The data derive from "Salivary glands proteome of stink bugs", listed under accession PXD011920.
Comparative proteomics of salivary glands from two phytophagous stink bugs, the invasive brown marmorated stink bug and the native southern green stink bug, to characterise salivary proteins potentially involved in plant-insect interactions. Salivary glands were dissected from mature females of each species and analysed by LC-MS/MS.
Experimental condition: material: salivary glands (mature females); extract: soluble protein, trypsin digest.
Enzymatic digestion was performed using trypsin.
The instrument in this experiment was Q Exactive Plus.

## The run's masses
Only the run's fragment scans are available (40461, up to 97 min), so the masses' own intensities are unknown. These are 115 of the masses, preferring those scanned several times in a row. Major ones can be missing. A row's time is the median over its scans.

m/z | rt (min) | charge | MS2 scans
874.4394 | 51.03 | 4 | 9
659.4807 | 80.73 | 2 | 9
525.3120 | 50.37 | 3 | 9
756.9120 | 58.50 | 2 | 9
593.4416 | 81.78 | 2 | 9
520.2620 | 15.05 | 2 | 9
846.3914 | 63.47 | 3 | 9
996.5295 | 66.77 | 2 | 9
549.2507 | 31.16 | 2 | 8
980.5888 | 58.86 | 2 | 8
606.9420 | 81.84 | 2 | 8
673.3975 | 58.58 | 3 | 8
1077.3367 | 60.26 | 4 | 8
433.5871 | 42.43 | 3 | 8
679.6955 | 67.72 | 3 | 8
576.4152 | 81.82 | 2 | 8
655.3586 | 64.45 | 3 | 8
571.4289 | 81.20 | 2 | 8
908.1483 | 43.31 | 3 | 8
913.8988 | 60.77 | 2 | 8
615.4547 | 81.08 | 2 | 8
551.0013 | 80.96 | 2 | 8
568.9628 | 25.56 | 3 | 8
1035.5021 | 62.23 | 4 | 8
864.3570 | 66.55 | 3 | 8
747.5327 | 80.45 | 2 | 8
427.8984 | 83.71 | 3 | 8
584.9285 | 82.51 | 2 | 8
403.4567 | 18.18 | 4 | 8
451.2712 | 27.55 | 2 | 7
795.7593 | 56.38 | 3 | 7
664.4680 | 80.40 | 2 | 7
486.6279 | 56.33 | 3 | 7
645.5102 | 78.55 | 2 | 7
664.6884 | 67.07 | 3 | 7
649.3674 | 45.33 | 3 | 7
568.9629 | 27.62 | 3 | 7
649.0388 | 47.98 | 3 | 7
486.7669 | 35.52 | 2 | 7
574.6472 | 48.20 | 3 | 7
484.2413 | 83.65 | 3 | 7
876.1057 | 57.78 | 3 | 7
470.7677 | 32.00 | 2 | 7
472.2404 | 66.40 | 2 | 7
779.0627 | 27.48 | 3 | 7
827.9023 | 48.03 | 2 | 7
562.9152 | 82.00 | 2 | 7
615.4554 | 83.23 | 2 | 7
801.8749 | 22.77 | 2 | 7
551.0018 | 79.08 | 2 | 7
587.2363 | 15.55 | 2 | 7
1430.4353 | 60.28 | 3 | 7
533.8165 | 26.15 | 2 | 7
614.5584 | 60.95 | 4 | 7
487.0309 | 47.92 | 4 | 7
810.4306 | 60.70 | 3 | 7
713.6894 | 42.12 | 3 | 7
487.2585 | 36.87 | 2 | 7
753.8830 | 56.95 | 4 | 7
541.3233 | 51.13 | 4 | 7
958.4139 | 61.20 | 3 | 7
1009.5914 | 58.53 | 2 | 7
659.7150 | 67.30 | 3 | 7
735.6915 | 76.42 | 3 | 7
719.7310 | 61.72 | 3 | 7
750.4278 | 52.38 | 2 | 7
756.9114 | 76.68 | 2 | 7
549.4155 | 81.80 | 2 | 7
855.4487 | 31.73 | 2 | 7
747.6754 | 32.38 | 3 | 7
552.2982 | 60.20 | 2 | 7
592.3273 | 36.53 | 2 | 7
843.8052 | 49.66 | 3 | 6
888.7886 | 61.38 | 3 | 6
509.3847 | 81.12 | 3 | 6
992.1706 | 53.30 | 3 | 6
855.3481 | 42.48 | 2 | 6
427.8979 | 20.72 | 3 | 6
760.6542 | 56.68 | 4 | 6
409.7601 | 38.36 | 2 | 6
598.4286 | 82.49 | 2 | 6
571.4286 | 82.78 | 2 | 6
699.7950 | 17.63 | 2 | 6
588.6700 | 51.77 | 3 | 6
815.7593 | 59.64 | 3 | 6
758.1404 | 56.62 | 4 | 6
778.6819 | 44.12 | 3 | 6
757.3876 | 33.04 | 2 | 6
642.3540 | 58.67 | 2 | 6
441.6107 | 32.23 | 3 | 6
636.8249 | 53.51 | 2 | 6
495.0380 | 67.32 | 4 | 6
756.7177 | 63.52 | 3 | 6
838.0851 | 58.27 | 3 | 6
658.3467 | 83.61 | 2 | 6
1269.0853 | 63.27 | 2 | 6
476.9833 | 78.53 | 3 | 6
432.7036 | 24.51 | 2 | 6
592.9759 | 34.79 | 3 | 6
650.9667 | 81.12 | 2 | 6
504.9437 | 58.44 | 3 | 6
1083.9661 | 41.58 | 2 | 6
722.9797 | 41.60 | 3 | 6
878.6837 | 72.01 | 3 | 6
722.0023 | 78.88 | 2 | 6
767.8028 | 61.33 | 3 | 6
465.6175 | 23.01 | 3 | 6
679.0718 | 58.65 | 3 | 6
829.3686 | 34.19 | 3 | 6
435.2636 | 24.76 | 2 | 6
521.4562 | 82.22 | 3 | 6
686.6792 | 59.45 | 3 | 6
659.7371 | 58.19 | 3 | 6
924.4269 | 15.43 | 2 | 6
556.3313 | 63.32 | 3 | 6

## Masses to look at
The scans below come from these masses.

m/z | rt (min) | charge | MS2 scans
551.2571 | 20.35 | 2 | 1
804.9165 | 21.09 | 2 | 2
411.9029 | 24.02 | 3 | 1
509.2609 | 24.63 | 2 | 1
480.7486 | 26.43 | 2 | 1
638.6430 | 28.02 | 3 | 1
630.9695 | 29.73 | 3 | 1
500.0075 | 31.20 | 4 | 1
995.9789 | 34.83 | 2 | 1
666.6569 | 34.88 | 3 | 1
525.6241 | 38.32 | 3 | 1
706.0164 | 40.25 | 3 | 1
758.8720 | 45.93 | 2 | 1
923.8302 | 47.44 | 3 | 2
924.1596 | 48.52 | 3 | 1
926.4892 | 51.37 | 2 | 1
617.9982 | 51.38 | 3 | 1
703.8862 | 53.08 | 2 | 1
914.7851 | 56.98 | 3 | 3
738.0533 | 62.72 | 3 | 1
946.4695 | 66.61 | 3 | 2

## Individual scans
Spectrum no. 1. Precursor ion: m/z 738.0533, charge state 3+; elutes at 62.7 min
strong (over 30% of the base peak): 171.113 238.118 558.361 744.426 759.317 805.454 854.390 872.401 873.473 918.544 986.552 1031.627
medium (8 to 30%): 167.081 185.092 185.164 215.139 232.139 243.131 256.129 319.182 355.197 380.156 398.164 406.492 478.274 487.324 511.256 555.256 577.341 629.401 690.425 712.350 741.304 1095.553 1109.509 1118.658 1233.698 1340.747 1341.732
Identified fragments:
  487.324 y4
  558.361 y5 +A
  629.401 y6 +A
  744.426 y7 +D
  873.473 y8 +E
  986.552 y9 +L
  1340.747 y13
  759.317 b7
  872.401 b8 +I
  398.164 b4-H2O
  511.256 b5-H2O
  741.304 b7-H2O
  854.390 b8-H2O
  1109.509 b11-H2O
  167.081 int. PS-H2O
  171.113 int. AV
  185.092 int. PS
  215.139 int. TI
  238.118 int. PSA-H2O
  256.129 int. PSA
  355.197 int. PSAV
Call: EGQTIDDIPSAVLEDAAQLVK [90%]

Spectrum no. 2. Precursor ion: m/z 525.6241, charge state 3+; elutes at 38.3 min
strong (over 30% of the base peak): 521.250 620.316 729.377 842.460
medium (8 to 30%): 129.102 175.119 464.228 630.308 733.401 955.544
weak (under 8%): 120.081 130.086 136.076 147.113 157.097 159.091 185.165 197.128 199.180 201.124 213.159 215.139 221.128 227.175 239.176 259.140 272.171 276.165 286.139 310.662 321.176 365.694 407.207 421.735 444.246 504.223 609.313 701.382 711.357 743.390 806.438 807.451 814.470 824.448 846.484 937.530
Identified fragments:
  175.119 y1 +R
  276.165 y2 +T
  407.207 y3 +M
  464.228 y4 +G
  521.250 y5 +G
  620.316 y6 +V
  310.662 y6²⁺
  733.401 y7 +L
  846.484 y8 +L
  444.246 b4
  630.308 b6 +GE
  729.377 b7 +V
  842.460 b8 +L
  421.735 b8²⁺
  955.544 b9 +L
  259.140 y2-NH3
  504.223 y5-NH3
  824.448 b8-H2O
  937.530 b9-H2O
  701.382 a7
  814.470 a8
  129.102 int. VG-CO
  157.097 int. VG
  185.165 int. VL-CO
  199.180 int. LL-CO
  213.159 int. VL
  227.175 int. LL
  286.139 int. DIG
Call: KSDIGEVLLVGGMTR [60%] / KSDIGEVILVGGMTR [35%]
I/L variants: identical fragment masses.

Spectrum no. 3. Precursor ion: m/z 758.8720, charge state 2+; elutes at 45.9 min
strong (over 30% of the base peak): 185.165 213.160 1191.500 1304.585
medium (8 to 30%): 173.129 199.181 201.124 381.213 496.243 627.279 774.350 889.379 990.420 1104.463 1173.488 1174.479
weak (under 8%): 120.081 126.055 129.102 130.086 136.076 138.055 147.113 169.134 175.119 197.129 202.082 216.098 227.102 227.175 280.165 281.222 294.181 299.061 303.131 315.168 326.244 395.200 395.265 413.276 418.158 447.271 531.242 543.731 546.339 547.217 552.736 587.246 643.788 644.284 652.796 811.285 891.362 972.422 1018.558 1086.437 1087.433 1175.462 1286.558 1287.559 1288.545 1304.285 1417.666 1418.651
Identified fragments:
  147.113 y1 +K
  294.181 y2 +F
  381.213 y3 +S
  496.243 y4 +D
  627.279 y5 +M
  774.350 y6 +F
  889.379 y7 +D
  990.420 y8 +T
  1104.463 y9 +N
  552.736 y9²⁺
  1191.500 y10 +S
  1304.585 y11 +I
  652.796 y11²⁺
  1417.666 y12 +L
  213.160 b2 +VL
  326.244 b3 +I
  413.276 b4 +S
  129.102 y1-H2O
  130.086 y1-NH3
  972.422 y8-H2O
  1087.433 y9-NH3
  543.731 y9-H2O²⁺
  1173.488 y10-H2O
  1174.479 y10-NH3
  587.246 y10-H2O²⁺
  1287.559 y11-NH3
  643.788 y11-H2O²⁺
  644.284 y11-NH3²⁺
  395.265 b4-H2O
  185.165 a2
  173.129 int. IS-CO
  199.181 int. LI-CO
  201.124 int. IS
  202.082 int. SN
  216.098 int. NT
  227.175 int. LI
  303.131 int. SNT
  315.168 int. ISN
  418.158 int. SNTD
  120.081 immonium F
Call: VLISNTDFMDSFK [99%]

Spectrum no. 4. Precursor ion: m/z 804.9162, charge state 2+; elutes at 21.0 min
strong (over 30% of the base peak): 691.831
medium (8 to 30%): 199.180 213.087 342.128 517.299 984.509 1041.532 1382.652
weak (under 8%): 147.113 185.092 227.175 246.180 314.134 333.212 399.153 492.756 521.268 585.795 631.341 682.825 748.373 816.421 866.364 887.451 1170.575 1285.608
Identified fragments:
  147.113 y1 +K
  246.180 y2 +V
  333.212 y3 +S
  517.299 y5 +PS
  631.341 y6 +N
  816.421 y8 +GQ
  887.451 y9 +A
  984.509 y10 +P
  492.756 y10²⁺
  1041.532 y11 +G
  521.268 y11²⁺
  1170.575 y12 +E
  585.795 y12²⁺
  1285.608 y13 +D
  1382.652 y14 +P
  691.831 y14²⁺
  748.373 y15²⁺ +I
  227.175 b2 +II
  682.825 y14-H2O²⁺
  199.180 a2
  185.092 int. PS
  213.087 int. PD
  342.128 int. PDE
  399.153 int. PDEG
Call: IIPDEGPAGQNPSSVK [99%]

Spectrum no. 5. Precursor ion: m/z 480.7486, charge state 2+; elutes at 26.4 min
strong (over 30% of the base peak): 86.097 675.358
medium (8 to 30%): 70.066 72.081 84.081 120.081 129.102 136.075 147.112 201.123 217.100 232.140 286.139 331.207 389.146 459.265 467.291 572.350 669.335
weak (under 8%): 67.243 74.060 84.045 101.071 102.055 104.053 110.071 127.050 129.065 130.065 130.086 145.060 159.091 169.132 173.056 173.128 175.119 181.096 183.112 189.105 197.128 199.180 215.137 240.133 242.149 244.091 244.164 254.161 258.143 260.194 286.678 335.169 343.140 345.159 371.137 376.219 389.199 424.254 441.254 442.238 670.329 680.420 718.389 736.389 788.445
Identified fragments:
  175.119 y1 +R
  232.140 y2 +G
  331.207 y3 +V
  459.265 y4 +Q
  572.350 y5 +I
  286.678 y5²⁺
  675.358 y6 +C
  788.445 y7 +L
  173.056 b2 +GD
  286.139 b3 +L
  389.146 b4 +C
  441.254 y4-H2O
  442.238 y4-NH3
  371.137 b4-H2O
  145.060 a2
  258.143 a3
  189.105 int. LC-CO
  217.100 int. LC
  242.149 int. IQ
  345.159 int. CIQ
  72.081 immonium V
  84.045 immonium Q-NH3
  86.097 immonium L/I
  101.071 immonium Q
Call: GDLCIQVGR [99%]

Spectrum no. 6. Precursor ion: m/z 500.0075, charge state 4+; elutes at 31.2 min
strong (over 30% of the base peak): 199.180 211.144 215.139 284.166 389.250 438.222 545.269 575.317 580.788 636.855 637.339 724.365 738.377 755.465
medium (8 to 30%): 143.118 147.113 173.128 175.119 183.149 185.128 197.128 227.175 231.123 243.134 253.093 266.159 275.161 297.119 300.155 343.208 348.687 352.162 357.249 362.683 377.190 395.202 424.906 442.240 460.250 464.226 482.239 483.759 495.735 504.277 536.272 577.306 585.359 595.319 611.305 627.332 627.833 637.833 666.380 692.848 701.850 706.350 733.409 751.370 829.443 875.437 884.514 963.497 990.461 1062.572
Identified fragments:
  175.119 y1 +R
  389.250 y3 +TI
  504.277 y4 +D
  575.317 y5 +A
  738.377 y6 +Y
  875.437 y7 +H
  438.222 y7²⁺
  990.461 y8 +D
  495.735 y8²⁺
  545.269 y9²⁺ +V
  580.788 y10²⁺ +A
  701.850 y12²⁺ +EL
  266.159 b2 +KH
  395.202 b3 +E
  482.239 b4 +S
  595.319 b5 +L
  724.365 b6 +E
  362.683 b6²⁺
  692.848 y12-H2O²⁺
  377.190 b3-H2O
  464.226 b4-H2O
  577.306 b5-H2O
  706.350 b6-H2O
  185.128 int. LA
  197.128 int. TI-H2O
  215.139 int. TI
  243.134 int. LE
  253.093 int. DH
  352.162 int. VDH
Call: KHESLELAVDHYADTIR [99%]

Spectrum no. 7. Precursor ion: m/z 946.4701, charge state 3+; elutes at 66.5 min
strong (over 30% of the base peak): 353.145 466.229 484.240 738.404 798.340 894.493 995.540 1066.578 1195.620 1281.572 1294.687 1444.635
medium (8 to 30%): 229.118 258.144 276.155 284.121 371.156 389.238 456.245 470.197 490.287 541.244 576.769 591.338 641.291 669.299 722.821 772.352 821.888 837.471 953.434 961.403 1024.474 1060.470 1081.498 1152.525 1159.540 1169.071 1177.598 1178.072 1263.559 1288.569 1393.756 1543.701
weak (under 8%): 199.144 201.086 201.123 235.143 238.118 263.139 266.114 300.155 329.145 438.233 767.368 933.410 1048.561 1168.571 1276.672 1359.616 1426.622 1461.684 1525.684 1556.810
Identified fragments: no assignments
Call: no reliable match

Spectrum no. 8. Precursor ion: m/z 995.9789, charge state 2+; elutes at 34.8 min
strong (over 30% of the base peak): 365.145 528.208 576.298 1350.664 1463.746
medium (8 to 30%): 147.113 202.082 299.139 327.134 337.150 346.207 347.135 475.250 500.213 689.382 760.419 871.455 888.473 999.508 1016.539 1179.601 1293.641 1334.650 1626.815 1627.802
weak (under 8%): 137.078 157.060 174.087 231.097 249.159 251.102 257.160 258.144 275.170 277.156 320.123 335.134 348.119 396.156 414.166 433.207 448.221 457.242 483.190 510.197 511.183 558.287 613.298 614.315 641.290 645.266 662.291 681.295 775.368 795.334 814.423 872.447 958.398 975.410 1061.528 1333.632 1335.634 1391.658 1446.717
Identified fragments:
  147.113 y1 +K
  275.170 y2 +Q
  346.207 y3 +A
  475.250 y4 +E
  576.298 y5 +T
  689.382 y6 +I
  760.419 y7 +A
  888.473 y8 +Q
  1016.539 y9 +Q
  1179.601 y10 +Y
  1293.641 y11 +N
  1350.664 y12 +G
  1463.746 y13 +I
  1626.815 y14 +Y
  202.082 b2 +NS
  365.145 b3 +Y
  528.208 b4 +Y
  641.290 b5 +I
  975.410 b8 +GNY
  257.160 y2-H2O
  258.144 y2-NH3
  457.242 y4-H2O
  558.287 y5-H2O
  871.455 y8-NH3
  999.508 y9-NH3
  1333.632 y12-NH3
  1446.717 y13-NH3
  347.135 b3-H2O
  348.119 b3-NH3
  510.197 b4-H2O
  511.183 b4-NH3
  795.334 b7-NH3
  958.398 b8-NH3
  174.087 a2
  337.150 a3
  500.213 a4
  613.298 a5
  231.097 int. TE
  249.159 int. YI-CO
  251.102 int. SY
  277.156 int. YI
  299.139 int. YY-CO
  327.134 int. YY
  335.134 int. GNY
  396.156 int. SYY-H2O
  414.166 int. SYY
  448.221 int. YIGN
Call: NSYYIGNYQQAITEAQK [99%]

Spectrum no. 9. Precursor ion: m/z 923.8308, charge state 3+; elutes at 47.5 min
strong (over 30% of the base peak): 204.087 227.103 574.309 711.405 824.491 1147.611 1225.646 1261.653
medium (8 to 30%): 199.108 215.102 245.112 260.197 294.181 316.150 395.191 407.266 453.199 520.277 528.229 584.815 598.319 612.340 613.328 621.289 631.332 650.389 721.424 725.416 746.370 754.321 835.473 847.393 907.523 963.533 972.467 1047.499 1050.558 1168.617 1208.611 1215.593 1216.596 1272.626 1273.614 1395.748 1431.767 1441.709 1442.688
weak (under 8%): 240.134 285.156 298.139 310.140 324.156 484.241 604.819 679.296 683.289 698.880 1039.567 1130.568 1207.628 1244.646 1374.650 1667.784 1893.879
Identified fragments:
  260.197 y2 +LK
  407.266 y3 +F
  650.389 y6 +GSV
  721.424 y7 +A
  835.473 y8 +N
  963.533 y9 +Q
  1050.558 y10 +S
  1147.611 y11 +P
  574.309 y11²⁺
  1261.653 y12 +N
  631.332 y12²⁺
  1431.767 y14 +GI
  598.319 b7
  711.405 b8 +I
  824.491 b9 +I
  1039.567 b11 +TN
  1168.617 b12 +E
  1225.646 b13 +G
  1395.748 b15 +IG
  907.523 b10-H2O
  1207.628 b13-H2O
  1208.611 b13-NH3
  240.134 int. PAA
  285.156 int. GIN
Call: VPAATSAIITNEGIGINPSQNAGSVFLK [98%]

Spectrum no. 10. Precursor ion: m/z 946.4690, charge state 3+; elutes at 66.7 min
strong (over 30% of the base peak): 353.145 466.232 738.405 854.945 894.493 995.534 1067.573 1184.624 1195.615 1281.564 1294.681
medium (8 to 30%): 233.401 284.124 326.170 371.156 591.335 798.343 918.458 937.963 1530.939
Identified fragments:
  591.335 y5
  738.405 y6 +F
  894.493 y8 +GV
  995.534 y9 +T
  1195.615 y11 +EA
  1294.681 y12 +V
  284.124 b3 +DPA
  371.156 b4 +S
  1281.564 b13
  353.145 b4-H2O
  466.232 b5-H2O
Call: DPASIPWGEAGAEYVVEATGVFTTVE(me)K [35%]

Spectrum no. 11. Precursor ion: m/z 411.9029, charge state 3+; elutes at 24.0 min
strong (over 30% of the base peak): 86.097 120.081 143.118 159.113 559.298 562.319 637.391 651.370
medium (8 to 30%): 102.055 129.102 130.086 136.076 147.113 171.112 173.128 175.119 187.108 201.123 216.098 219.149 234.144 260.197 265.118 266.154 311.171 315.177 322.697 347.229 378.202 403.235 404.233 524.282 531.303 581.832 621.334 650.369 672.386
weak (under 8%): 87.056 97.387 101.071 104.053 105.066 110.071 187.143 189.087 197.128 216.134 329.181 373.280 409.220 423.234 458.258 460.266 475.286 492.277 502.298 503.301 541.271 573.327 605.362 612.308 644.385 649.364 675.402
Identified fragments:
  147.113 y1 +K
  234.144 y2 +S
  347.229 y3 +I
  475.286 y4 +Q
  562.319 y5 +S
  675.402 y6 +L
  460.266 y8²⁺ +PF
  581.832 y10²⁺ +SR
  315.177 b3 +ASR
  559.298 b5 +PF
  672.386 b6 +L
  129.102 y1-H2O
  130.086 y1-NH3
  216.134 y2-H2O
  458.258 y4-NH3
  531.303 a5
  644.385 a6
  311.171 int. LSQ-H2O
  329.181 int. LSQ
  86.097 immonium L/I
  101.071 immonium Q
  120.081 immonium F
Call: ASRPFLSQISK [99%]

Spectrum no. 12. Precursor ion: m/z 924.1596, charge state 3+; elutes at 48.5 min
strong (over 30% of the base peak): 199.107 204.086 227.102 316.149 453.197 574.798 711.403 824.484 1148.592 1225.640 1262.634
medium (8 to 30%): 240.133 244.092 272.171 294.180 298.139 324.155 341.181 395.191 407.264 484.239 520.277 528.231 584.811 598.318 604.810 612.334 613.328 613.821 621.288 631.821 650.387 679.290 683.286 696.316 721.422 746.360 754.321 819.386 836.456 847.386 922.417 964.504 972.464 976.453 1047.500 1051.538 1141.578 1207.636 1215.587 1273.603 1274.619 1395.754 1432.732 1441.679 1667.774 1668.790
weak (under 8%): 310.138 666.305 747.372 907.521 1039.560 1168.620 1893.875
Compared with scan 9, this peptide measures about 0.99 Da heavier. Shared peaks include that scan's b8, b9, b12, b13, b15, y3, y6 and y7. Shifted by that mass, divided by the ion's charge: that scan's y8 to 836.456, y9 to 964.504, y10 to 1051.538, y11 to 1148.592, y11²⁺ to 574.798.
Identified fragments:
  407.264 y3 +FLK
  650.387 y6 +GSV
  721.422 y7 +A
  836.456 y8 +N(deam)
  964.504 y9 +Q
  1051.538 y10 +S
  1148.592 y11 +P
  574.798 y11²⁺
  1262.634 y12 +N
  631.821 y12²⁺
  1432.732 y14 +GI
  598.318 b7
  711.403 b8 +I
  824.484 b9 +I
  1168.620 b12 +TNE
  1225.640 b13 +G
  1395.754 b15 +IG
  907.521 b10-H2O
  1207.636 b13-H2O
  240.133 int. PAA
  244.092 int. N(deam)AG
  341.181 int. PAAT
Call: VPAATSAIITNEGIGINPSQN(deam)AGSVFLK [98%]

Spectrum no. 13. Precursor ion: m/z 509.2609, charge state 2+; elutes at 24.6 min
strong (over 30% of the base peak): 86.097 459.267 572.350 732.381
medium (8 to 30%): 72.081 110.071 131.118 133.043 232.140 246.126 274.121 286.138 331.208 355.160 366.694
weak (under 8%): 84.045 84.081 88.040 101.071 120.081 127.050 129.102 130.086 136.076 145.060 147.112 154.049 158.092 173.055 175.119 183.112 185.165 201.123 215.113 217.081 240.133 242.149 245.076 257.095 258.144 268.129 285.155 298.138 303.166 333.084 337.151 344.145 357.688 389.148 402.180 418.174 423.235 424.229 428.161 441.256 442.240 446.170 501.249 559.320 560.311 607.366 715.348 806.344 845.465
Against scan 5, the neutral mass is about 57.02 Da heavier. Recurring here: that scan's b2, b3, y1, y2, y3, y4 and y5. Shifted by that mass: scan 5's b4 to 446.170, y6 to 732.381, y7 to 845.465.
Identified fragments:
  175.119 y1 +R
  232.140 y2 +G
  331.208 y3 +V
  459.267 y4 +Q
  572.350 y5 +I
  732.381 y6 +C(cam)
  366.694 y6²⁺
  845.465 y7 +L
  423.235 y7²⁺
  173.055 b2 +GD
  286.138 b3 +L
  446.170 b4 +C(cam)
  158.092 y1-NH3
  215.113 y2-NH3
  441.256 y4-H2O
  442.240 y4-NH3
  715.348 y6-NH3
  268.129 b3-H2O
  428.161 b4-H2O
  145.060 a2
  258.144 a3
  418.174 a4
  242.149 int. IQ
  246.126 int. LC(cam)-CO
  274.121 int. LC(cam)
  285.155 int. QVG
  389.148 int. DLC(cam)
  402.180 int. C(cam)IQ
  501.249 int. C(cam)IQV
  72.081 immonium V
  84.045 immonium Q-NH3
  86.097 immonium L/I
  88.040 immonium D
  101.071 immonium Q
  133.043 immonium C(cam)
Call: GDLC(cam)IQVGR [99%]

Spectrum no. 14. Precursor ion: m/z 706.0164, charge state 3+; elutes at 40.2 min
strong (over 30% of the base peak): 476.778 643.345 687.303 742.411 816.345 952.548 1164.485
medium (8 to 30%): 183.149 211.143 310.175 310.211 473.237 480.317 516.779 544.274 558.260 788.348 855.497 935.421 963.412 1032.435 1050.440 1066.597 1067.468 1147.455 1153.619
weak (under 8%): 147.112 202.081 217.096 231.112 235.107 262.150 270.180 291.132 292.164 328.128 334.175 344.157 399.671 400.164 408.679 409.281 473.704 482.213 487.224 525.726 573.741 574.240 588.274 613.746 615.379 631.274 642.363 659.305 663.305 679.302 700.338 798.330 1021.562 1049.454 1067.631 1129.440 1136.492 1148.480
Identified fragments:
  147.112 y1 +K
  310.175 y2 +Y
  473.237 y3 +Y
  544.274 y4 +A
  643.345 y5 +V
  742.411 y6 +V
  855.497 y7 +L
  952.548 y8 +P
  476.778 y8²⁺
  1066.597 y9 +N
  1153.619 y10 +S
  487.224 b4
  558.260 b5 +A
  687.303 b6 +E
  344.157 b6²⁺
  816.345 b7 +E
  408.679 b7²⁺
  963.412 b8 +F
  482.213 b8²⁺
  1050.440 b9 +S
  525.726 b9²⁺
  1164.485 b10 +N
  631.274 b11²⁺ +P
  292.164 y2-H2O
  235.107 b4-H2O²⁺
  798.330 b7-H2O
  399.671 b7-H2O²⁺
  400.164 b7-NH3²⁺
  1032.435 b9-H2O
  1147.455 b10-NH3
  573.741 b10-H2O²⁺
  679.302 b12-NH3²⁺
  659.305 a6
  788.348 a7
  935.421 a8
  1136.492 a10
  700.338 prec-NH3³⁺
  183.149 int. PL-CO
  202.081 int. SN
  211.143 int. PL
  270.180 int. VVA
  310.211 int. PLV
  334.175 int. VAY
  409.281 int. PLVV
  480.317 int. PLVVA
Call: TRDNAEEFSNPLVVAYYK [99%]

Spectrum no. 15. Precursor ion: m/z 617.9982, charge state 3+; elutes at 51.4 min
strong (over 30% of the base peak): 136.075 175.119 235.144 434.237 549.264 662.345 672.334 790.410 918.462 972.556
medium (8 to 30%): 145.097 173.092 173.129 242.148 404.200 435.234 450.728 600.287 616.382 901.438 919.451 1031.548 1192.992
Identified fragments:
  175.119 y1 +R
  434.237 y4 +TSA
  549.264 y5 +D
  662.345 y6 +I
  790.410 y7 +Q
  918.462 y8 +Q
  1031.548 y9 +L
  173.092 b2 +TA
  901.438 y8-NH3
  450.728 y8-H2O²⁺
  145.097 a2
  242.148 int. LQ
Call: TATFSISILQQIDTSAR [99%]

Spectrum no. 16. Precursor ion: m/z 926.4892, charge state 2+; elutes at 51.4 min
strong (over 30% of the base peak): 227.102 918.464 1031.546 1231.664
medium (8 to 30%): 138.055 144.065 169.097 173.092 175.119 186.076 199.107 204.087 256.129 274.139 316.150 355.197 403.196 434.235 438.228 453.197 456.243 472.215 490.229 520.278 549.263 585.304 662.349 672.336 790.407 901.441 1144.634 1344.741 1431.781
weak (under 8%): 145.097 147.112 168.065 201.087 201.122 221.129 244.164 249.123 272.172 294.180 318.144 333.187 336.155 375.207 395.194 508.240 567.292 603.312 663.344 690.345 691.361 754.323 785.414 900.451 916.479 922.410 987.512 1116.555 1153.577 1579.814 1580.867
The same neutral mass as scan 15, in a different charge state and at about the same time. The peaks in common include scan 15's b2, y1, y4, y5, y6, y7, y8 and y9.
Identified fragments:
  175.119 y1 +R
  333.187 y3 +SA
  434.235 y4 +T
  549.263 y5 +D
  662.349 y6 +I
  790.407 y7 +Q
  918.464 y8 +Q
  1031.546 y9 +L
  1144.634 y10 +I
  1231.664 y11 +S
  1344.741 y12 +I
  1431.781 y13 +S
  173.092 b2 +TA
  274.139 b3 +T
  508.240 b5 +FS
  900.451 y8-H2O
  901.441 y8-NH3
  256.129 b3-H2O
  403.196 b4-H2O
  490.229 b5-H2O
  603.312 b6-H2O
  690.345 b7-H2O
  145.097 a2
  201.122 int. SI
  221.129 int. TF-CO
  249.123 int. TF
  318.144 int. TFS-H2O
  336.155 int. TFS
Call: TATFSISILQQIDTSAR [90%]

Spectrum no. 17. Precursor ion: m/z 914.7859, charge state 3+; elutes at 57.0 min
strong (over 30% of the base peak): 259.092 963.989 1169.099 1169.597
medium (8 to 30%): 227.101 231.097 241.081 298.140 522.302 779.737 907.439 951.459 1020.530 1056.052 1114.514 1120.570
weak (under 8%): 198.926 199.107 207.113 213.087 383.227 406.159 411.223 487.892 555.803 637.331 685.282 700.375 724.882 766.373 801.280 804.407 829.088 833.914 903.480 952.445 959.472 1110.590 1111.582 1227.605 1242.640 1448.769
Identified fragments:
  522.302 y4
  637.331 y5 +D
  766.373 y6 +E
  951.459 y8 +GQ
  1114.514 y9 +Y
  1227.605 y10 +I
  833.914 y14²⁺
  907.439 y15²⁺ +F
  963.989 y16²⁺ +I
  1020.530 y17²⁺ +I
  1056.052 y18²⁺ +A
  1120.570 y19²⁺ +E
  1169.099 y20²⁺ +P
  779.737 y20³⁺
  1242.640 y21²⁺ +F
  259.092 b2 +EE
  406.159 b3 +F
  241.081 b2-H2O
  685.282 b6-H2O
  231.097 a2
  199.107 int. PE-CO
  227.101 int. PE
  298.140 int. PEA
  411.223 int. PEAI
  1169.597 y20²⁺ iso1
Call: EEFPEAIIFRPADIYGQEDSFLR [99%]

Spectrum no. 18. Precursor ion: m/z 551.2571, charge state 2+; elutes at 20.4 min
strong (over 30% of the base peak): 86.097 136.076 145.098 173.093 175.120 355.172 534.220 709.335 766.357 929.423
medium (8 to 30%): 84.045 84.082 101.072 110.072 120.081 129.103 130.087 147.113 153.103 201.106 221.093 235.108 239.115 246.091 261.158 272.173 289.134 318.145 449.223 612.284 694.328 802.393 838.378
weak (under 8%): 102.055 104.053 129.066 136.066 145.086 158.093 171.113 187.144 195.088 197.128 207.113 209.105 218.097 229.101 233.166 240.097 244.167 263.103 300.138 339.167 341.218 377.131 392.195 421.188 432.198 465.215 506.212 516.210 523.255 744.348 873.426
Identified fragments:
  147.113 y1 +K
  261.158 y2 +N
  392.195 y3 +M
  449.223 y4 +G
  612.284 y5 +Y
  709.335 y6 +P
  355.172 y6²⁺
  766.357 y7 +G
  929.423 y8 +Y
  465.215 y8²⁺
  173.093 b2 +TA
  129.103 y1-H2O
  130.087 y1-NH3
  318.145 b3-H2O
  145.098 a2
  207.113 int. AY-CO
  218.097 int. MN-CO
  221.093 int. YG
  235.108 int. AY
  246.091 int. MN
  84.082 immonium K-NH3
  104.053 immonium M
  136.076 immonium Y
Call: TAYGPYGMNK [99%]

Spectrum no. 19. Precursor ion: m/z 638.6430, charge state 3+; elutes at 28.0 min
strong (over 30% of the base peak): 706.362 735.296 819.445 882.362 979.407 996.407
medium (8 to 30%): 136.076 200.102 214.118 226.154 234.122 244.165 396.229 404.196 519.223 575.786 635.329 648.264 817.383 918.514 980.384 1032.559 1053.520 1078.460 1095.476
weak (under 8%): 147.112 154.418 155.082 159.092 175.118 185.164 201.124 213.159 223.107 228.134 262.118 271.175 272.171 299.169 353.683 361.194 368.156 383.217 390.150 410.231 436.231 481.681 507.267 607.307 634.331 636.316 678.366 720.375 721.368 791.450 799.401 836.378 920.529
Identified fragments:
  147.112 y1 +K
  244.165 y2 +P
  404.196 y3 +C(cam)
  519.223 y4 +D
  648.264 y5 +E
  735.296 y6 +S
  368.156 y6²⁺
  882.362 y7 +F
  996.407 y8 +N
  1095.476 y9 +V
  228.134 b2 +VQ
  299.169 b3 +A
  436.231 b4 +H
  507.267 b5 +A
  635.329 b7 +GA
  706.362 b8 +A
  353.683 b8²⁺
  819.445 b9 +L
  410.231 b9²⁺
  918.514 b10 +V
  1032.559 b11 +N
  226.154 y2-H2O
  271.175 a3
  678.366 a8
  791.450 a9
  185.164 int. LV-CO
  200.102 int. QA
  213.159 int. LV
  214.118 int. VN
  234.122 int. NF-CO
  262.118 int. NF
Call: VQAHAGAALVNFSEDC(cam)PK [99%]

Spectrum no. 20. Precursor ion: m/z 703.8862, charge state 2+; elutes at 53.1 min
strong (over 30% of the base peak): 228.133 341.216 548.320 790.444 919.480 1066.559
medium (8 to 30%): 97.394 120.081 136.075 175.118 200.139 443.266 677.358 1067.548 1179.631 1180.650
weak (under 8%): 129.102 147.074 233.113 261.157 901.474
Identified fragments:
  175.118 y1 +R
  548.320 y4 +PIY
  677.358 y5 +E
  790.444 y6 +L
  919.480 y7 +E
  1066.559 y8 +F
  1179.631 y9 +L
  228.133 b2 +LN
  341.216 b3 +L
  901.474 y7-H2O
  200.139 a2
  261.157 int. LF
  120.081 immonium F
  136.075 immonium Y
Call: LNLFELEPIYR [99%]

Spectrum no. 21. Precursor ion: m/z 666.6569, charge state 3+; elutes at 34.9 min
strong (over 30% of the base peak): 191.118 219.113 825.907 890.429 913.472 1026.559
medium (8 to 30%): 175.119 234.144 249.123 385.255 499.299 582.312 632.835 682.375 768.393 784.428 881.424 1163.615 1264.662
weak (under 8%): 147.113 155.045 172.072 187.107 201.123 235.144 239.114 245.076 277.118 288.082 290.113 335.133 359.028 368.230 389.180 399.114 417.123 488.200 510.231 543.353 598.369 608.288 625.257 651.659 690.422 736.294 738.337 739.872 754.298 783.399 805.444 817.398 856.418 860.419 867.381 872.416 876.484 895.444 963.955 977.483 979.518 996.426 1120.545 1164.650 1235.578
Identified fragments:
  175.119 y1 +R
  385.255 y3 +PI
  499.299 y4 +N
  598.369 y5 +V
  784.428 y7 +GE
  913.472 y8 +E
  1026.559 y9 +I
  1163.615 y10 +H
  582.312 y10²⁺
  1264.662 y11 +T
  632.835 y11²⁺
  682.375 y12²⁺ +V
  768.393 y14²⁺ +GD
  825.907 y15²⁺ +D
  890.429 y16²⁺ +E
  963.955 y17²⁺ +F
  219.113 b2 +AF
  368.230 y3-NH3
  817.398 y15-NH3²⁺
  881.424 y16-H2O²⁺
  191.118 a2
  201.123 int. VT
  239.114 int. TH
  245.076 int. ED
  249.123 int. FE-CO
  277.118 int. FE
  288.082 int. DGD
  417.123 int. EDGD
Call: AFEDGDVTHIEGEVNPIR [99%]

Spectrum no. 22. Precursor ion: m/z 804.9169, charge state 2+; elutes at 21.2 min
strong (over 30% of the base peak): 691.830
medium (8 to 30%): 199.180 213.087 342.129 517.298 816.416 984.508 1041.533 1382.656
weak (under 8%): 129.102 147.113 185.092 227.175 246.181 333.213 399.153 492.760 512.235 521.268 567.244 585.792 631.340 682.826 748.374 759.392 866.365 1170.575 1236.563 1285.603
Same precursor as scan 4 and at about the same time. Shared peaks include that scan's y11, y11²⁺, y12, y12²⁺, y13, y14, y14²⁺ and y15²⁺.
Identified fragments:
  147.113 y1 +K
  246.181 y2 +V
  333.213 y3 +S
  517.298 y5 +PS
  631.340 y6 +N
  759.392 y7 +Q
  816.416 y8 +G
  984.508 y10 +PA
  492.760 y10²⁺
  1041.533 y11 +G
  521.268 y11²⁺
  1170.575 y12 +E
  585.792 y12²⁺
  1285.603 y13 +D
  1382.656 y14 +P
  691.830 y14²⁺
  748.374 y15²⁺ +I
  227.175 b2 +II
  129.102 y1-H2O
  682.826 y14-H2O²⁺
  199.180 a2
  185.092 int. PS
  213.087 int. PD
  342.129 int. PDE
  399.153 int. PDEG
  567.244 int. PDEGPA
Call: IIPDEGPAGQNPSSVK [99%]

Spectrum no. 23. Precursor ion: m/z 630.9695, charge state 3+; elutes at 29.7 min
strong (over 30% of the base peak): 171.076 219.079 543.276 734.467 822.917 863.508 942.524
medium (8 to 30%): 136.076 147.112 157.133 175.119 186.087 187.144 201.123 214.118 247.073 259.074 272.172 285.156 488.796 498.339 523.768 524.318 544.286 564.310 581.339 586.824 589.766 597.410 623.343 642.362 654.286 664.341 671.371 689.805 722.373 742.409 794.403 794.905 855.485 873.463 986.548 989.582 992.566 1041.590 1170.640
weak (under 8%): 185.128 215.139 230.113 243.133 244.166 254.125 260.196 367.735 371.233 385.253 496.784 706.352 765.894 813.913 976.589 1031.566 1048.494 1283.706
Identified fragments:
  147.112 y1 +K
  543.276 y5
  671.371 y6 +K
  742.409 y7 +A
  855.485 y8 +L
  942.524 y9 +S
  1041.590 y10 +V
  1170.640 y11 +E
  1283.706 y12 +I
  642.362 y12²⁺
  722.373 y13²⁺ +C(cam)
  765.894 y14²⁺ +S
  794.403 y15²⁺ +G
  822.917 y16²⁺ +G
  247.073 b2 +DM
  813.913 y16-H2O²⁺
  219.079 a2
  157.133 int. LA-CO
  185.128 int. LA
  201.123 int. SL
  215.139 int. IE-CO
  243.133 int. IE
  794.905 y15²⁺ iso1
Call: DMGGSC(cam)IEVSLAKPPSDK [99%]

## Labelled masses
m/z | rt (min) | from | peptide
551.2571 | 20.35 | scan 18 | TAYGPYGMNK
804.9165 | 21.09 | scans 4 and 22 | IIPDEGPAGQNPSSVK
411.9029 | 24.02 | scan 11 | ASRPFLSQISK
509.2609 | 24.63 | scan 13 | GDLC(cam)IQVGR
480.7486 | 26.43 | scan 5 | GDLCIQVGR
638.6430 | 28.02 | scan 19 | VQAHAGAALVNFSEDC(cam)PK
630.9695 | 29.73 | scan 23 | DMGGSC(cam)IEVSLAKPPSDK
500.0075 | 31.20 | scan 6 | KHESLELAVDHYADTIR
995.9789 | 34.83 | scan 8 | NSYYIGNYQQAITEAQK
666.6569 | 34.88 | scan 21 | AFEDGDVTHIEGEVNPIR
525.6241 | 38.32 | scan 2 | KSDIGEVLLVGGMTR (I or L uncertain)
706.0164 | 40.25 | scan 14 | TRDNAEEFSNPLVVAYYK
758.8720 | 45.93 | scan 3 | VLISNTDFMDSFK
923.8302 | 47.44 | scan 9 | VPAATSAIITNEGIGINPSQNAGSVFLK
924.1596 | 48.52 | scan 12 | VPAATSAIITNEGIGINPSQN(deam)AGSVFLK
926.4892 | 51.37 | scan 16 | TATFSISILQQIDTSAR
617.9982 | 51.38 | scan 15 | TATFSISILQQIDTSAR
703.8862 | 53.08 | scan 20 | LNLFELEPIYR
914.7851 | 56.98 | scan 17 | EEFPEAIIFRPADIYGQEDSFLR
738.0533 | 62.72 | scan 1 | EGQTIDDIPSAVLEDAAQLVK
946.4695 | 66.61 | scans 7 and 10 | DPASIPWGEAGAEYVVEATGVFTTVE(me)K (only a guess)